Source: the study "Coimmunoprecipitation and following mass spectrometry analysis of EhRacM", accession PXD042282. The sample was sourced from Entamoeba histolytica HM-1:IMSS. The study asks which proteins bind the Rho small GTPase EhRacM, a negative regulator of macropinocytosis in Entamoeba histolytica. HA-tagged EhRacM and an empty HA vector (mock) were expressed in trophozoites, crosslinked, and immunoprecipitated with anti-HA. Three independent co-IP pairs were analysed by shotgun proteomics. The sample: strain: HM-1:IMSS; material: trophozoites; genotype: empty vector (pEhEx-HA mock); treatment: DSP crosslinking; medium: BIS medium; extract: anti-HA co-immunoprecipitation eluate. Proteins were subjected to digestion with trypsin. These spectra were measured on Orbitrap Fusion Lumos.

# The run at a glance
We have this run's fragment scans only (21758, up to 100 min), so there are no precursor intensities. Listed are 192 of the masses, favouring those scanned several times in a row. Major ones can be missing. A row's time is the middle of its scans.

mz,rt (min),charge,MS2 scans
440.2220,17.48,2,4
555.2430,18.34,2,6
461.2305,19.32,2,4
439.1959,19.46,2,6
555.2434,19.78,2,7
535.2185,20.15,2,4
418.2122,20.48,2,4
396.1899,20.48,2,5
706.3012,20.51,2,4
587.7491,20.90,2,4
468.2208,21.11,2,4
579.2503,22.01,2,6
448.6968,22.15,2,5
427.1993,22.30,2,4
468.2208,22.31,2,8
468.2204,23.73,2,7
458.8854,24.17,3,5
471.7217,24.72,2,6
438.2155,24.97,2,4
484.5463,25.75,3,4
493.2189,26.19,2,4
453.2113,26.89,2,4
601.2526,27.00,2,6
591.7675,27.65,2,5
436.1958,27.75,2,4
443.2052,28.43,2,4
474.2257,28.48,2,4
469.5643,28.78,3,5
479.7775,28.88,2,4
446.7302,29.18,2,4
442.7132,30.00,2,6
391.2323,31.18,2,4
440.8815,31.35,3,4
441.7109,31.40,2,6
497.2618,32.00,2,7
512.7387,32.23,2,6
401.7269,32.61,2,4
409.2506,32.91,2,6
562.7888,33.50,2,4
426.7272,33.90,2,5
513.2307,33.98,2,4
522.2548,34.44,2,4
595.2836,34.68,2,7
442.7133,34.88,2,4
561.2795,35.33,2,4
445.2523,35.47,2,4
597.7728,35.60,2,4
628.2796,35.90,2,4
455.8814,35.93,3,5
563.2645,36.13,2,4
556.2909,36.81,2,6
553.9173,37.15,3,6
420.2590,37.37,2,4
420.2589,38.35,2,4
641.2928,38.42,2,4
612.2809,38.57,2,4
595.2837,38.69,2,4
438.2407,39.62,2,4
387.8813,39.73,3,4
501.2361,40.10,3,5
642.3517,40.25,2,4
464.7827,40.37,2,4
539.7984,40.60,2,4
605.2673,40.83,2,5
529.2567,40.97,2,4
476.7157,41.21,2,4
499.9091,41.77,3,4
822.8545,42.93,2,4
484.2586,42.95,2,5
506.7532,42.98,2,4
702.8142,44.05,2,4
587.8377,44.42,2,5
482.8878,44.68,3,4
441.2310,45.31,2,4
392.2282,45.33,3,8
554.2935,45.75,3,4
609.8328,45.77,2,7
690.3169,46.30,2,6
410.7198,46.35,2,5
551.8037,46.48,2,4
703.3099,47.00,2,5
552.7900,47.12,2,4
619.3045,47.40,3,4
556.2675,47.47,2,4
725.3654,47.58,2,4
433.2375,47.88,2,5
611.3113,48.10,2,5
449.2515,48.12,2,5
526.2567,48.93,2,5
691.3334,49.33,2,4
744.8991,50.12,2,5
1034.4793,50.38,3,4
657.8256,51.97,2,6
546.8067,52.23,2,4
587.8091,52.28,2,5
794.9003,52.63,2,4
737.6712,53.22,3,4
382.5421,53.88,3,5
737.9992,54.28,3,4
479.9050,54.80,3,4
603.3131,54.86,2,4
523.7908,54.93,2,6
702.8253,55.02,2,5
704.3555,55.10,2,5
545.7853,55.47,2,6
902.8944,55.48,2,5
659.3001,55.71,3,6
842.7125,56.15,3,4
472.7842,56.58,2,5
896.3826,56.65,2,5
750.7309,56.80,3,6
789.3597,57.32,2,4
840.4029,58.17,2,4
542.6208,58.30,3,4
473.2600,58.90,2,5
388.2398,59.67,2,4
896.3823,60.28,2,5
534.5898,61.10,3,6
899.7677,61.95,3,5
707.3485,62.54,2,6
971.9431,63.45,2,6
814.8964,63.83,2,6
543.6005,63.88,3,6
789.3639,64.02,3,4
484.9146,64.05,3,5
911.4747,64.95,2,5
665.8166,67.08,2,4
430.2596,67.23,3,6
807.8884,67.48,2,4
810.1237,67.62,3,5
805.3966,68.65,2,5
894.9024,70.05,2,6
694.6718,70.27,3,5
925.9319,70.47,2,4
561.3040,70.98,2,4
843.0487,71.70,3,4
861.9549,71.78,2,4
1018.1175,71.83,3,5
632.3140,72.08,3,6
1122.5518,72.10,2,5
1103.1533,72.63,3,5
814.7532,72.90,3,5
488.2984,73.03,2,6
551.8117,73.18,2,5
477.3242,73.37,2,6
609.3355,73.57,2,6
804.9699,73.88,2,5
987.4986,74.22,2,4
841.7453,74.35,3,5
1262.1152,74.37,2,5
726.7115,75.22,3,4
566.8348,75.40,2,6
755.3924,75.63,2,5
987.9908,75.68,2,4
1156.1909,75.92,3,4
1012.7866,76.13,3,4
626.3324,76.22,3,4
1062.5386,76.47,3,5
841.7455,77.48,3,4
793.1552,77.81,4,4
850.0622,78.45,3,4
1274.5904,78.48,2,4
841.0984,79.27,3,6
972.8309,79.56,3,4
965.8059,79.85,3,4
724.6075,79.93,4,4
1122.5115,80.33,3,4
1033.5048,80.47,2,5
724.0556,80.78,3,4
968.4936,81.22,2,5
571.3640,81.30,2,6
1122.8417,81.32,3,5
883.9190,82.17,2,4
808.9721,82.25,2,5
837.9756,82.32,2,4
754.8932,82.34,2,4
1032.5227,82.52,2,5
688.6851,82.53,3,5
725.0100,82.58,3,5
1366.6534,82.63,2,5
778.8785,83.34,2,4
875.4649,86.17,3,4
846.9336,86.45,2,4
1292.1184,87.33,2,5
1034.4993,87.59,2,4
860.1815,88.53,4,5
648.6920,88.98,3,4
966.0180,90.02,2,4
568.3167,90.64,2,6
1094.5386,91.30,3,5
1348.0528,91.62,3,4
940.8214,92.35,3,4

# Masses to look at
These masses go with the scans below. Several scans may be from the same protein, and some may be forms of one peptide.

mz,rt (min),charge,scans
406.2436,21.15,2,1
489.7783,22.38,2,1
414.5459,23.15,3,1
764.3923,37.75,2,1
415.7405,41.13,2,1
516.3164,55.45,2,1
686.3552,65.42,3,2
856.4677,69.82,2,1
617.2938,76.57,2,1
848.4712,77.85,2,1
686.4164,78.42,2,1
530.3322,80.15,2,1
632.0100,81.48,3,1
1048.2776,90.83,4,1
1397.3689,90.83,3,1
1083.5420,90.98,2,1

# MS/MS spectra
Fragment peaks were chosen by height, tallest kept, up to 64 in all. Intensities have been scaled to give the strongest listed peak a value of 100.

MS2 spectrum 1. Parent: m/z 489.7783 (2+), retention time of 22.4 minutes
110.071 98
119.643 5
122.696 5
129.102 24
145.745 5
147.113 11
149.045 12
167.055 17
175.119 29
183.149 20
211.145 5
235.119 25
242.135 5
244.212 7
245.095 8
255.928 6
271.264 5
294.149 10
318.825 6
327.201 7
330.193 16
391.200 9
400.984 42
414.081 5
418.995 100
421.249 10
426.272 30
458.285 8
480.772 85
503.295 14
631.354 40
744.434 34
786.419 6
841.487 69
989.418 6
Proposed peptide: HPIQTINR (confidence 0.99)
Source protein: Protein kinase, putative (EHI_140330, C4M481)
Peak annotations: y1 at 175.119, y4 at 503.295, y5 at 631.354, y6 at 744.434, y7 at 841.487, y7++ at 421.249, b2 at 235.119, b3-H2O at 330.193, precursor-H2O++ at 480.772, int(PI-CO) at 183.149, int(PI) at 211.145, Imm-H at 110.071

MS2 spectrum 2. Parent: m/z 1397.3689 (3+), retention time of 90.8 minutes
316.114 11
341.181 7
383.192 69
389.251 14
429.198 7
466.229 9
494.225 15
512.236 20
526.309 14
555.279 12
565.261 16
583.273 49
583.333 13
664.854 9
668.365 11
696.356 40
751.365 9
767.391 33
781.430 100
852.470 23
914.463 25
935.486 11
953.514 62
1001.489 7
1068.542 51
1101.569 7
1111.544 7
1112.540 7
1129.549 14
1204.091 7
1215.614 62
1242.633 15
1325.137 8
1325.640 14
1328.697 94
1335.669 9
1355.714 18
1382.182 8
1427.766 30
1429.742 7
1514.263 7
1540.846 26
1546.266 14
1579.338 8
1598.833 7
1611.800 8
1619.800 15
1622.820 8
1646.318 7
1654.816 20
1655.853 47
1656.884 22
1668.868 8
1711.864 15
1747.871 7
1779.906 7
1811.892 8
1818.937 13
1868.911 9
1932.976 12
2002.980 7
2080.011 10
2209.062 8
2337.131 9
Proposed peptide: SVPGIDEAIAFSQIINQAQQM[Oxidation]NYDLVLFDTAPTGHTLR (confidence 0.99)
Source protein: ATPase ASNA1 homolog (EHI_177400, C4LY44)
Peak annotations: y3 at 389.251, y4 at 526.309, y5 at 583.333, y7 at 781.430, y8 at 852.470, y9 at 953.514, y10 at 1068.542, y11 at 1215.614, y12 at 1328.697, y12++ at 664.854, y13 at 1427.766, y14 at 1540.846, y16 at 1818.937, y17 at 1932.976, y18 at 2080.011, y21++ at 1204.091, y23++ at 1325.137, y29++ at 1654.816, y33++ at 1868.911, b4 at 341.181, b16 at 1655.853, y29-CH4SO++ at 1622.820, y29-NH3++ at 1646.318, b8-H2O at 751.365, b10-H2O at 935.486, int(DEA) at 316.114, int(PGID) at 383.192, int(IDEA) at 429.198, int(PGIDE) at 512.236, int(PGIDEA) at 583.273, y23++ M+1 at 1325.640

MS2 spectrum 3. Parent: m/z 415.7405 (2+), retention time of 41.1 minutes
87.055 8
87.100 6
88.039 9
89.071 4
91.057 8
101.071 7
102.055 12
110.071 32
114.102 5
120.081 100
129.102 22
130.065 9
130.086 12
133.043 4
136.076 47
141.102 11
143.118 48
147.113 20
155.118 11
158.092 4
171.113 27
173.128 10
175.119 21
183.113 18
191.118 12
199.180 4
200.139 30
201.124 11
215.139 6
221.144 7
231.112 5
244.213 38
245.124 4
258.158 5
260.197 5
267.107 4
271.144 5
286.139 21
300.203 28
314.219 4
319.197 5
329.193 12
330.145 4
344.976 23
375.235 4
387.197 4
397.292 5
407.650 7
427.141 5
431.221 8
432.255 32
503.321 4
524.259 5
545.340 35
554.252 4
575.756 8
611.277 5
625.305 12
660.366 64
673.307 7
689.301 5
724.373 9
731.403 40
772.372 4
Proposed peptide: VADLGLSR (confidence 0.99)
Source protein: Protein kinase, putative (EHI_140330, C4M481)
Peak annotations: y1 at 175.119, y3 at 375.235, y4 at 432.255, y5 at 545.340, y6 at 660.366, y7 at 731.403, b2 at 171.113, b3 at 286.139, y1-NH3 at 158.092, y2-NH3 at 245.124, a2 at 143.118, Imm-D at 88.039

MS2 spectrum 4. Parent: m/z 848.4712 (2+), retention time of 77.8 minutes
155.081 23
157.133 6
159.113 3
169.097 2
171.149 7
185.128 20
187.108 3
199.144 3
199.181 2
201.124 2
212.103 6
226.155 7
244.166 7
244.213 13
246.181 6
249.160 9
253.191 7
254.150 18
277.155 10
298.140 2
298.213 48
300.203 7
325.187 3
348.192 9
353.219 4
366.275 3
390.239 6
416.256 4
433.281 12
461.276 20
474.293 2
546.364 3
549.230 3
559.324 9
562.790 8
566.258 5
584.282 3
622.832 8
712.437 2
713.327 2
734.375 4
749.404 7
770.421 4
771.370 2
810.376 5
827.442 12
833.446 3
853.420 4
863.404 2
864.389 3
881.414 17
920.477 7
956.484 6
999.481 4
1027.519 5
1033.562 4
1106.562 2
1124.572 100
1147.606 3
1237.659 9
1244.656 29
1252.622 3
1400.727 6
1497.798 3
Proposed peptide: VVPGVPNLSVMEIDVK (confidence 0.99)
Source protein: ATPase ASNA1 homolog (EHI_177400, C4LY44)
Peak annotations: y2 at 246.181, y4 at 474.293, y6 at 734.375, y7 at 833.446, y8 at 920.477, y9 at 1033.562, y10 at 1147.606, y11 at 1244.656, y11++ at 622.832, y14 at 1497.798, y14++ at 749.404, b2 at 199.144, b4 at 353.219, a2 at 171.149
Probably co-isolated: ALLYIPAEGPNPFAPK, charge 2, m/z 849.47; its peaks: b2 at 185.128, y2 at 244.166, b3 at 298.213, b4 at 461.276, y5 at 559.324, y7 at 770.421, y8 at 827.442, y9 at 956.484, y10 at 1027.519, y11 at 1124.572, y12 at 1237.659, y13 at 1400.727

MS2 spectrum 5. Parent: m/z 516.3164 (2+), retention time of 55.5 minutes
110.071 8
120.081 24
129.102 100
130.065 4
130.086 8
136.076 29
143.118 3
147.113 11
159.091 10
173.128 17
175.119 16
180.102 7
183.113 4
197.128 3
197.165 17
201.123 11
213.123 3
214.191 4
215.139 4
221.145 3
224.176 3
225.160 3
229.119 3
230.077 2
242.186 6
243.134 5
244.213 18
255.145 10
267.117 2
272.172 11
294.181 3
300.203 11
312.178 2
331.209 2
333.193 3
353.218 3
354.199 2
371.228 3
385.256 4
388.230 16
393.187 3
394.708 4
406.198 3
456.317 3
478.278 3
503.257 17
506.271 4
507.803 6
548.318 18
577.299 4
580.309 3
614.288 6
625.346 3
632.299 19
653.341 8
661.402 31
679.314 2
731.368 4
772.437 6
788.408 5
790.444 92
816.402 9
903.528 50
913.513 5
Proposed peptide: KIELYIPR (confidence 0.99)
Source protein: 40S ribosomal protein S21 (EHI_126870, C4LWW3)
Peak annotations: y1 at 175.119, y2 at 272.172, y3 at 385.256, y4 at 548.318, y5 at 661.402, y6 at 790.444, y7 at 903.528, b2 at 242.186, b3 at 371.228, y2-NH3 at 255.145, y6-H2O at 772.437, b2-H2O at 224.176, b2-NH3 at 225.160, b3-H2O at 353.218, b3-NH3 at 354.199, a2 at 214.191, precursor-NH3++ at 507.803, int(IE-CO) at 215.139, int(IE) at 243.134, int(ELY) at 406.198, Imm-Y at 136.076
Probably co-isolated: TGPHIFYVEDGGVR, charge 3, m/z 516.26; its peaks: y3 at 331.209, y4 at 388.230, b4 at 393.187, y5 at 503.257, b5 at 506.271, y6 at 632.299, b6 at 653.341, y7 at 731.368, b7 at 816.402

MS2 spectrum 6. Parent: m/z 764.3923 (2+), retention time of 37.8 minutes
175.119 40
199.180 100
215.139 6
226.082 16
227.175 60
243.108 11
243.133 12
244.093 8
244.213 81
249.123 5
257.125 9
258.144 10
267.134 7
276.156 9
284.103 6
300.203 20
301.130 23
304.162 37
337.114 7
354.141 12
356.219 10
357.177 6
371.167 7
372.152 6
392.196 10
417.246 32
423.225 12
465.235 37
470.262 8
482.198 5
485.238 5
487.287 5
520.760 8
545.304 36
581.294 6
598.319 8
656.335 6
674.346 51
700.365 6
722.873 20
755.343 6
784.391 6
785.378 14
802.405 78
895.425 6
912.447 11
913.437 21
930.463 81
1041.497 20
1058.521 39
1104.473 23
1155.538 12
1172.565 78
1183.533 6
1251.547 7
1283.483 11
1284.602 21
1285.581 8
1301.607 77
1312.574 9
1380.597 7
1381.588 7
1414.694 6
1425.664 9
Proposed peptide: LLENQQQEQIER (confidence 0.99)
Source protein: Rap/Ran GTPase-activating protein, putative (EHI_100290, C4M0V0)
Peak annotations: y1 at 175.119, y2 at 304.162, y3 at 417.246, y4 at 545.304, y5 at 674.346, y6 at 802.405, y7 at 930.463, y8 at 1058.521, y9 at 1172.565, y10 at 1301.607, y11 at 1414.694, b2 at 227.175, b3 at 356.219, b4 at 470.262, b5 at 598.319, y5-H2O at 656.335, y6-H2O at 784.391, y6-NH3 at 785.378, y7-H2O at 912.447, y7-NH3 at 913.437, y8-NH3 at 1041.497, y8-H2O++ at 520.760, y9-NH3 at 1155.538, b5-NH3 at 581.294, a2 at 199.180, int(LE-CO) at 215.139, int(EN-H2O) at 226.082, int(NQ) at 243.108, int(LE) at 243.133, int(EN) at 244.093, int(QQ) at 257.125, int(ENQ-H2O) at 354.141, int(LEN) at 357.177, int(NQQ) at 371.167, int(ENQ) at 372.152, int(LENQ) at 485.238

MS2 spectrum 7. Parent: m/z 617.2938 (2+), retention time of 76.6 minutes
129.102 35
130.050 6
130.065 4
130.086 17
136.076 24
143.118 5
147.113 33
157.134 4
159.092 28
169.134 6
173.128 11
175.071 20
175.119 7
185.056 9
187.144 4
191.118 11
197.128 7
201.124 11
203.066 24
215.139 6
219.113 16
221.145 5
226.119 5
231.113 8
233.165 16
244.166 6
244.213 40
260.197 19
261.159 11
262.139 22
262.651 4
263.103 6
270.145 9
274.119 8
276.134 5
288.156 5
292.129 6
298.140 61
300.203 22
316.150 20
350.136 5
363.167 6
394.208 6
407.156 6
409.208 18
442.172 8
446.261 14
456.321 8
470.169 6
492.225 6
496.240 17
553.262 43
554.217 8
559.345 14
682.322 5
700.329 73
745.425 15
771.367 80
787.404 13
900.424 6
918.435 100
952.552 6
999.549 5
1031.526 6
Proposed peptide: DSIFAFGSFDK (confidence 0.99)
Source protein: Protein kinase, putative (EHI_140330, C4M481)
Peak annotations: y1 at 147.113, y2 at 262.139, y3 at 409.208, y4 at 496.240, y5 at 553.262, y6 at 700.329, y7 at 771.367, y8 at 918.435, y9 at 1031.526, b2 at 203.066, b3 at 316.150, y1-H2O at 129.102, y1-NH3 at 130.086, y6-H2O at 682.322, y8-H2O at 900.424, b2-H2O at 185.056, b3-H2O at 298.140, a2 at 175.071, a3 at 288.156, int(SI-CO) at 173.128, int(FA-CO) at 191.118, int(SI) at 201.124, int(FA) at 219.113, int(IF-CO) at 233.165, int(IF) at 261.159, int(FD) at 263.103, int(FGS-H2O) at 274.119, int(AFG) at 276.134, int(FGS) at 292.129, int(SFD) at 350.136, int(AFGS) at 363.167, int(GSFD) at 407.156

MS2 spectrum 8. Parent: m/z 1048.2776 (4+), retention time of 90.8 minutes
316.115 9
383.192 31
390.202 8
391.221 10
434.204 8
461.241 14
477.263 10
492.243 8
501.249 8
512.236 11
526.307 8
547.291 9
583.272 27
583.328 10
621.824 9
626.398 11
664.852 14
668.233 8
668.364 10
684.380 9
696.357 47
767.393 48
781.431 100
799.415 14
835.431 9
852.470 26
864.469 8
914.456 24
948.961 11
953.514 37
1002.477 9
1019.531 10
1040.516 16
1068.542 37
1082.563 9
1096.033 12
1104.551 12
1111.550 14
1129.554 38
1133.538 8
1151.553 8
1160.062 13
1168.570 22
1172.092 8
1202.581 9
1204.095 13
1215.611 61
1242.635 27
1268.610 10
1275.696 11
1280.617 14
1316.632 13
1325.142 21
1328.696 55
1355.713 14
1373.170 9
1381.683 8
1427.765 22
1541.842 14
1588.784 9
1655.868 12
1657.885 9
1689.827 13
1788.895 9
The same neutral mass as scan 2, in a different charge state and at about the same time. The peaks in common include that scan's y9, y10, y11, y12, y12++, y13, y21++ and y23++.
Proposed peptide: SVPGIDEAIAFSQIINQAQQM[Oxidation]NYDLVLFDTAPTGHTLR (confidence 0.90)
Source protein: ATPase ASNA1 homolog (EHI_177400, C4LY44)
Peak annotations: y4 at 526.307, y5 at 583.328, y6 at 684.380, y7 at 781.431, y7++ at 391.221, y8 at 852.470, y9 at 953.514, y9++ at 477.263, y10 at 1068.542, y11 at 1215.611, y12 at 1328.696, y12++ at 664.852, y13 at 1427.765, y18++ at 1040.516, y19++ at 1104.551, y20++ at 1168.570, y21++ at 1204.095, y23++ at 1325.142, y24++ at 1381.683, b16 at 1655.868, y19-NH3++ at 1096.033, y20-NH3++ at 1160.062, y21-CH4SO++ at 1172.092, y23-NH3++ at 1316.632, y24-NH3++ at 1373.170, b11-H2O at 1082.563, int(DEA) at 316.115, int(PGID) at 383.192, int(AFSQ) at 434.204, int(PGIDE) at 512.236, int(PGIDEA) at 583.272

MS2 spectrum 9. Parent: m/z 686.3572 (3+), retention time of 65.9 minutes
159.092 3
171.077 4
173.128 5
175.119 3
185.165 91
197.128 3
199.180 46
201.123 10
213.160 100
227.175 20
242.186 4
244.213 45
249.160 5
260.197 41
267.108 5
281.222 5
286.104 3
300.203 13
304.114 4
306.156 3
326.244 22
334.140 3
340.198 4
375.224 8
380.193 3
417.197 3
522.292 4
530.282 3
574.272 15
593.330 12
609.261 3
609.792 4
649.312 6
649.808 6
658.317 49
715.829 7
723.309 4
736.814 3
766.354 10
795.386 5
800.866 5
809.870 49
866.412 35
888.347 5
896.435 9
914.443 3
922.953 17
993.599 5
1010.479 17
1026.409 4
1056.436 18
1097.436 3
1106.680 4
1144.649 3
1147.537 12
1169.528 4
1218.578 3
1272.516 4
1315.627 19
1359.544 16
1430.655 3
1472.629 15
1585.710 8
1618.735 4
Proposed peptide: VLIISTDPAHNTSDAFDIK (confidence 0.99)
Source protein: ATPase ASNA1 homolog (EHI_177400, C4LY44)
Peak annotations: y2 at 260.197, y3 at 375.224, y4 at 522.292, y5 at 593.330, y7 at 795.386, y8 at 896.435, y9 at 1010.479, y10 at 1147.537, y10++ at 574.272, y11 at 1218.578, y11++ at 609.792, y12 at 1315.627, y12++ at 658.317, y13 at 1430.655, y13++ at 715.829, y14++ at 766.354, y15 at 1618.735, y15++ at 809.870, y16++ at 866.412, y17++ at 922.953, b2 at 213.160, b3 at 326.244, y2-H2O at 242.186, y12-H2O++ at 649.312, y12-NH3++ at 649.808, y15-H2O++ at 800.866, y17-NH3++ at 914.443, a2 at 185.165, int(IS-CO) at 173.128, int(LI-CO) at 199.180, int(IS) at 201.123, int(LI) at 227.175, int(STD-H2O) at 286.104, int(STD) at 304.114, int(PAH) at 306.156, int(DAF) at 334.140, int(ISTD) at 417.197

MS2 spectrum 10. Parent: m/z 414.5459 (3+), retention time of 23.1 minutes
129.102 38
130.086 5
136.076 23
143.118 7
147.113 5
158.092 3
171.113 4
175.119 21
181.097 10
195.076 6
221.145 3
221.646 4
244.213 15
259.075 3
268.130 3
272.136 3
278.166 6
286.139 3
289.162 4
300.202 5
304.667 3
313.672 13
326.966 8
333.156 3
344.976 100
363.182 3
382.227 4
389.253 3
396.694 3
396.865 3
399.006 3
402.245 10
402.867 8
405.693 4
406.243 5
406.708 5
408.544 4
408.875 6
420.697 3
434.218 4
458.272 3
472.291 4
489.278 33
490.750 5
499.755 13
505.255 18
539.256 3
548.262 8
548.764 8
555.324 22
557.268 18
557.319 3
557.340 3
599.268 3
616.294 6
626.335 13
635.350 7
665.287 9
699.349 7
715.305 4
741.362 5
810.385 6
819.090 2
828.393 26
Proposed peptide: KDGISDHSLNR (confidence 0.99)
Source protein: 40S ribosomal protein S21 (EHI_126870, C4LWW3)
Peak annotations: y1 at 175.119, y2 at 289.162, y3 at 402.245, y4 at 489.278, y5 at 626.335, y5++ at 313.672, y6 at 741.362, y7 at 828.393, y9++ at 499.755, y10++ at 557.268, b6 at 616.294, b8++ at 420.697, y1-NH3 at 158.092, y2-NH3 at 272.136, y5-H2O++ at 304.667, y7-H2O at 810.385, y7-H2O++ at 405.693, y9-H2O++ at 490.750, y10-H2O++ at 548.262, b6-NH3 at 599.268, precursor-H2O+++ at 408.544, precursor-NH3+++ at 408.875, int(DGI) at 286.139, y10-H2O++ M+1 at 548.764

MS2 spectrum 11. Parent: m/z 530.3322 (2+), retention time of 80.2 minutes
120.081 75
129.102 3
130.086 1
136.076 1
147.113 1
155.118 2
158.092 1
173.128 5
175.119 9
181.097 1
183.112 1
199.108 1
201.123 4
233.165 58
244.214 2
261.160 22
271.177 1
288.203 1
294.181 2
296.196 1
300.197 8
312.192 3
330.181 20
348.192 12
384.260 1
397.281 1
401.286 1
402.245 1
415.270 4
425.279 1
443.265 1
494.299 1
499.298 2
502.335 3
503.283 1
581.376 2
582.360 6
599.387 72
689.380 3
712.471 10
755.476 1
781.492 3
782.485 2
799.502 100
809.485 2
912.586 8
Proposed peptide: FLSLPTLLR (confidence 0.99)
Source protein: ATPase ASNA1 homolog (EHI_177400, C4LY44)
Peak annotations: y1 at 175.119, y2 at 288.203, y3 at 401.286, y4 at 502.335, y5 at 599.387, y5++ at 300.197, y6 at 712.471, y7 at 799.502, y8 at 912.586, b2 at 261.160, b3 at 348.192, y1-NH3 at 158.092, y2-NH3 at 271.177, y3-NH3 at 384.260, y5-H2O at 581.376, y5-NH3 at 582.360, y7-H2O at 781.492, b3-H2O at 330.181, b4-H2O at 443.265, a2 at 233.165, int(LS-CO) at 173.128, int(PT-H2O) at 181.097, int(LS-H2O) at 183.112, int(PT) at 199.108, int(LS) at 201.123, int(LPT-H2O) at 294.181, int(LPT) at 312.192, int(LPTL) at 425.279, Imm-F at 120.081

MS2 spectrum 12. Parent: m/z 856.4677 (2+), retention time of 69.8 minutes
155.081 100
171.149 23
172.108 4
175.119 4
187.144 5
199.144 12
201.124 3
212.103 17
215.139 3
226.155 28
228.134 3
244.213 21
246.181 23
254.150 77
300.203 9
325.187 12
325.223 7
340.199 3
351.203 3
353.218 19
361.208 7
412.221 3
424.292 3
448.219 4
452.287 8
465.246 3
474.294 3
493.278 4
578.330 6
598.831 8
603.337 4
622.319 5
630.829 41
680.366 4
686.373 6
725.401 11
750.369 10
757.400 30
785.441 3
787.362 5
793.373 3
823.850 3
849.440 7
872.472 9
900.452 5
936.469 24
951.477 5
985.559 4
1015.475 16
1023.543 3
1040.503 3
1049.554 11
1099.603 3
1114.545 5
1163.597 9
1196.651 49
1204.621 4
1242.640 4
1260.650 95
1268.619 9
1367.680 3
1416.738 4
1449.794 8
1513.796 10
Compared with scan 4, the neutral mass is about 15.99 Da heavier. The peaks in common include scan 4's b2, b4, y2 and y4. Shifted by that mass: scan 4's y6 to 750.369, y7 to 849.440, y8 to 936.469, y9 to 1049.554, y10 to 1163.597.
Proposed peptide: VVPGVPNLSVM[Oxidation]EIDVK (confidence 0.99)
Source protein: ATPase ASNA1 homolog (EHI_177400, C4LY44)
Peak annotations: y2 at 246.181, y3 at 361.208, y4 at 474.294, y5 at 603.337, y6 at 750.369, y7 at 849.440, y8 at 936.469, y9 at 1049.554, y10 at 1163.597, y11 at 1260.650, y11++ at 630.829, y12++ at 680.366, y13 at 1416.738, y14 at 1513.796, y14++ at 757.400, b2 at 199.144, b4 at 353.218, b5 at 452.287, y6-CH4SO at 686.373, y7-CH4SO at 785.441, y8-CH4SO at 872.472, y9-CH4SO at 985.559, y10-CH4SO at 1099.603, y11-CH4SO at 1196.651, y11-H2O at 1242.640, y11-CH4SO++ at 598.831, y11-NH3++ at 622.319, y14-CH4SO at 1449.794, y14-CH4SO++ at 725.401, a2 at 171.149, a4 at 325.223, a5 at 424.292, int(PG) at 155.081, int(LS) at 201.124, int(PN) at 212.103, int(NL) at 228.134, int(VPG) at 254.150, int(PNL) at 325.187, int(PGVP) at 351.203, int(PNLS) at 412.221, int(PGVPN) at 465.246, int(PGVPNL) at 578.330

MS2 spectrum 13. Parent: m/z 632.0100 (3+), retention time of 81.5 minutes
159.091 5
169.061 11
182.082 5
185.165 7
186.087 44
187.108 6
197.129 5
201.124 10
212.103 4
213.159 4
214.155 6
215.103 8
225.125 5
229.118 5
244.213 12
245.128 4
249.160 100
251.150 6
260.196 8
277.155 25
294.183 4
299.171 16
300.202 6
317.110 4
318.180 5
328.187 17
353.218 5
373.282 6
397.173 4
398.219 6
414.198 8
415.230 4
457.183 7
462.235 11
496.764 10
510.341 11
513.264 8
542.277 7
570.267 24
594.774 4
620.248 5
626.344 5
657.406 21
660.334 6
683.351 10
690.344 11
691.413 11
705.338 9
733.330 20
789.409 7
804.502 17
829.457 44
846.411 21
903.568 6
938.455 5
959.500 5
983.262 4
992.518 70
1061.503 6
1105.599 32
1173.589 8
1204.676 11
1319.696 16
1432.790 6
Proposed peptide: YLGQIDVLYGDFHLIK (confidence 0.99)
Source protein: ATPase ASNA1 homolog (EHI_177400, C4LY44)
Peak annotations: y2 at 260.196, y3 at 373.282, y4 at 510.341, y5 at 657.406, y7 at 829.457, y7++ at 415.230, y8 at 992.518, y8++ at 496.764, y9 at 1105.599, y10 at 1204.676, y11 at 1319.696, y12 at 1432.790, b2 at 277.155, b4 at 462.235, b6 at 690.344, b7 at 789.409, a2 at 249.160, int(VL-CO) at 185.165, int(GQ) at 186.087, int(DV-CO) at 187.108, int(ID-CO) at 201.124, int(VL) at 213.159, int(DV) at 215.103, int(ID) at 229.118, int(HL) at 251.150, int(LGQ) at 299.171, int(IDV) at 328.187, int(FHL) at 398.219, int(GQID) at 414.198, int(GDFH) at 457.183

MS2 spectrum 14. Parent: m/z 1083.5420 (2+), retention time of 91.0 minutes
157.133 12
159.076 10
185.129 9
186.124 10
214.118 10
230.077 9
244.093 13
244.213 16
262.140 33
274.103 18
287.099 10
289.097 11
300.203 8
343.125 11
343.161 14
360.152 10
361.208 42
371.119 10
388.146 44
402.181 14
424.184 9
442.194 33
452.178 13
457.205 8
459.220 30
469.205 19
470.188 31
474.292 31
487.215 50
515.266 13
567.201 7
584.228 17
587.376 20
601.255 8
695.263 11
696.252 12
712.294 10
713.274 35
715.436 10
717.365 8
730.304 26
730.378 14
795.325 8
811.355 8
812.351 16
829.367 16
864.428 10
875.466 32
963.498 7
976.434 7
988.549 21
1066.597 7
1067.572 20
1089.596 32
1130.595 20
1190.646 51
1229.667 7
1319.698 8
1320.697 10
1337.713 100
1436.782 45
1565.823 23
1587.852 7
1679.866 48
Proposed peptide: TGDNVNEVFTTLC[Carbamidomethyl]QLIVDK (confidence 0.99)
Source protein: Rab family GTPase (EHI_053420, A0A8U0WNW9)
Peak annotations: y2 at 262.140, y3 at 361.208, y4 at 474.292, y5 at 587.376, y6 at 715.436, y7 at 875.466, y8 at 988.549, y9 at 1089.596, y10 at 1190.646, y11 at 1337.713, y12 at 1436.782, y13 at 1565.823, y14 at 1679.866, b2 at 159.076, b3 at 274.103, b4 at 388.146, b5 at 487.215, b6 at 601.255, b7 at 730.304, b8 at 829.367, b9 at 976.434, y11-H2O at 1319.698, y11-NH3 at 1320.697, b4-NH3 at 371.119, b5-H2O at 469.205, b5-NH3 at 470.188, b6-NH3 at 584.228, b7-H2O at 712.294, b7-NH3 at 713.274, b8-H2O at 811.355, a4 at 360.152, a5 at 459.220, int(NV-CO) at 186.124, int(NV) at 214.118, int(DN) at 230.077, int(NE) at 244.093, int(GDN) at 287.099, int(C[Carbamidomethyl]Q) at 289.097, int(VNE) at 343.161, int(LC[Carbamidomethyl]Q) at 402.181, int(NVNE) at 457.205, int(LC[Carbamidomethyl]QL) at 515.266

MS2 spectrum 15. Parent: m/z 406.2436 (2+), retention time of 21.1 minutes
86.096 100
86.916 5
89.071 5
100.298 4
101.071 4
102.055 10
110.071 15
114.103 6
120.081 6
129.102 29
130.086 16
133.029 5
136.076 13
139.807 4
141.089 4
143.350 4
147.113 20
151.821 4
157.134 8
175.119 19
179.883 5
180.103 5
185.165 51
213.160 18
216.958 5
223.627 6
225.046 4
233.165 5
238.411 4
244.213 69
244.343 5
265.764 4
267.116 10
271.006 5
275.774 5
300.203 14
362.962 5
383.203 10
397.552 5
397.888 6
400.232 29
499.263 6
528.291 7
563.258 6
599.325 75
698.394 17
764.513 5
Proposed peptide: IVAQPQR (confidence 0.99)
Source protein: Rab family GTPase (EHI_053420, A0A8U0WNW9)
Peak annotations: y1 at 175.119, y3 at 400.232, y4 at 528.291, y5 at 599.325, y6 at 698.394, b2 at 213.160, y3-NH3 at 383.203, a2 at 185.165, Imm-L/I at 86.096, Imm-Q at 101.071

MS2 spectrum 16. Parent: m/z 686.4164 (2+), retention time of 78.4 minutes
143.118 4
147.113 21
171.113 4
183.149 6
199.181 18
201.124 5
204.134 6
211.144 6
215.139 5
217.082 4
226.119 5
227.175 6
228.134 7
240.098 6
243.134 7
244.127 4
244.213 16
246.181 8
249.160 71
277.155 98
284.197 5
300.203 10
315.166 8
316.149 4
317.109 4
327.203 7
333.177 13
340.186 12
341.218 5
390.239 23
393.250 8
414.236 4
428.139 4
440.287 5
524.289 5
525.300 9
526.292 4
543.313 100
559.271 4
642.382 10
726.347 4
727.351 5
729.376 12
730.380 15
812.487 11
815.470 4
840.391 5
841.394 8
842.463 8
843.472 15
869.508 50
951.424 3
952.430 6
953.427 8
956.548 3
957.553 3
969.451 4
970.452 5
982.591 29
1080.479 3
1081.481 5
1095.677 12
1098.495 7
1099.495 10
Proposed peptide: IYIIGGLVPIEGK (confidence 0.99)
Source protein: Protein kinase, putative (EHI_140330, C4M481)
Peak annotations: y1 at 147.113, y2 at 204.134, y3 at 333.177, y5 at 543.313, y6 at 642.382, y8 at 812.487, y9 at 869.508, y10 at 982.591, y11 at 1095.677, b2 at 277.155, b3 at 390.239, y3-H2O at 315.166, y3-NH3 at 316.149, y5-H2O at 525.300, y5-NH3 at 526.292, a2 at 249.160, int(IG-CO) at 143.118, int(IG) at 171.113, int(PI-CO) at 183.149, int(II-CO) at 199.181, int(PI) at 211.144, int(IE-CO) at 215.139, int(II) at 227.175, int(IGG) at 228.134, int(IE) at 243.134, int(IIG) at 284.197, int(GGLV) at 327.203, int(PIE) at 340.186, int(IIGG) at 341.218

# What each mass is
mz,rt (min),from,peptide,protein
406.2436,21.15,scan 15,IVAQPQR,Rab family GTPase (A0A8U0WNW9)
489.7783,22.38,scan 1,HPIQTINR,"Protein kinase, putative (C4M481)"
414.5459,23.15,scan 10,KDGISDHSLNR,40S ribosomal protein S21 (C4LWW3)
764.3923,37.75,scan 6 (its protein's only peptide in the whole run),LLENQQQEQIER,"Rap/Ran GTPase-activating protein, putative (C4M0V0) (rests on one peptide)"
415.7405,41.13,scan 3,VADLGLSR,"Protein kinase, putative (C4M481)"
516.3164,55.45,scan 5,KIELYIPR,40S ribosomal protein S21 (C4LWW3)
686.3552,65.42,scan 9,VLIISTDPAHNTSDAFDIK,EHI_177400
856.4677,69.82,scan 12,VVPGVPNLSVM[Oxidation]EIDVK,EHI_177400
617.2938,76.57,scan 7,DSIFAFGSFDK,"Protein kinase, putative (C4M481)"
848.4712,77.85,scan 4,VVPGVPNLSVMEIDVK,EHI_177400
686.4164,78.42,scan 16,IYIIGGLVPIEGK,"Protein kinase, putative (C4M481)"
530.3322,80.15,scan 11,FLSLPTLLR,EHI_177400
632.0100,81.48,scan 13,YLGQIDVLYGDFHLIK,EHI_177400
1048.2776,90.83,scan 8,SVPGIDEAIAFSQIINQAQQM[Oxidation]NYDLVLFDTAPTGHTLR,EHI_177400
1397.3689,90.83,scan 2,SVPGIDEAIAFSQIINQAQQM[Oxidation]NYDLVLFDTAPTGHTLR,EHI_177400
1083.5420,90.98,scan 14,TGDNVNEVFTTLC[Carbamidomethyl]QLIVDK,Rab family GTPase (A0A8U0WNW9)

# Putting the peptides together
- Scans 1, 3, 7 and 16: 4 peptides of Protein kinase, putative (EHI_140330, C4M481). These scans cover residues 141-153, 293-303, 572-579 and 660-667 of its 756 residues.
- Scans 2, 4, 8, 9, 11, 12 and 13: 5 peptides of ATPase ASNA1 homolog (EHI_177400, C4LY44). These scans cover residues 51-69, 76-91, 126-172 and 287-302 of its 327 residues.
- Scans 5 and 10: 2 peptides of 40S ribosomal protein S21 (EHI_126870, C4LWW3). These scans cover residues 6-13 and 58-68 of its 86 residues.
- Scans 14 and 15: 2 peptides of Rab family GTPase (EHI_053420, A0A8U0WNW9). These scans cover residues 150-168 and 193-199 of its 213 residues.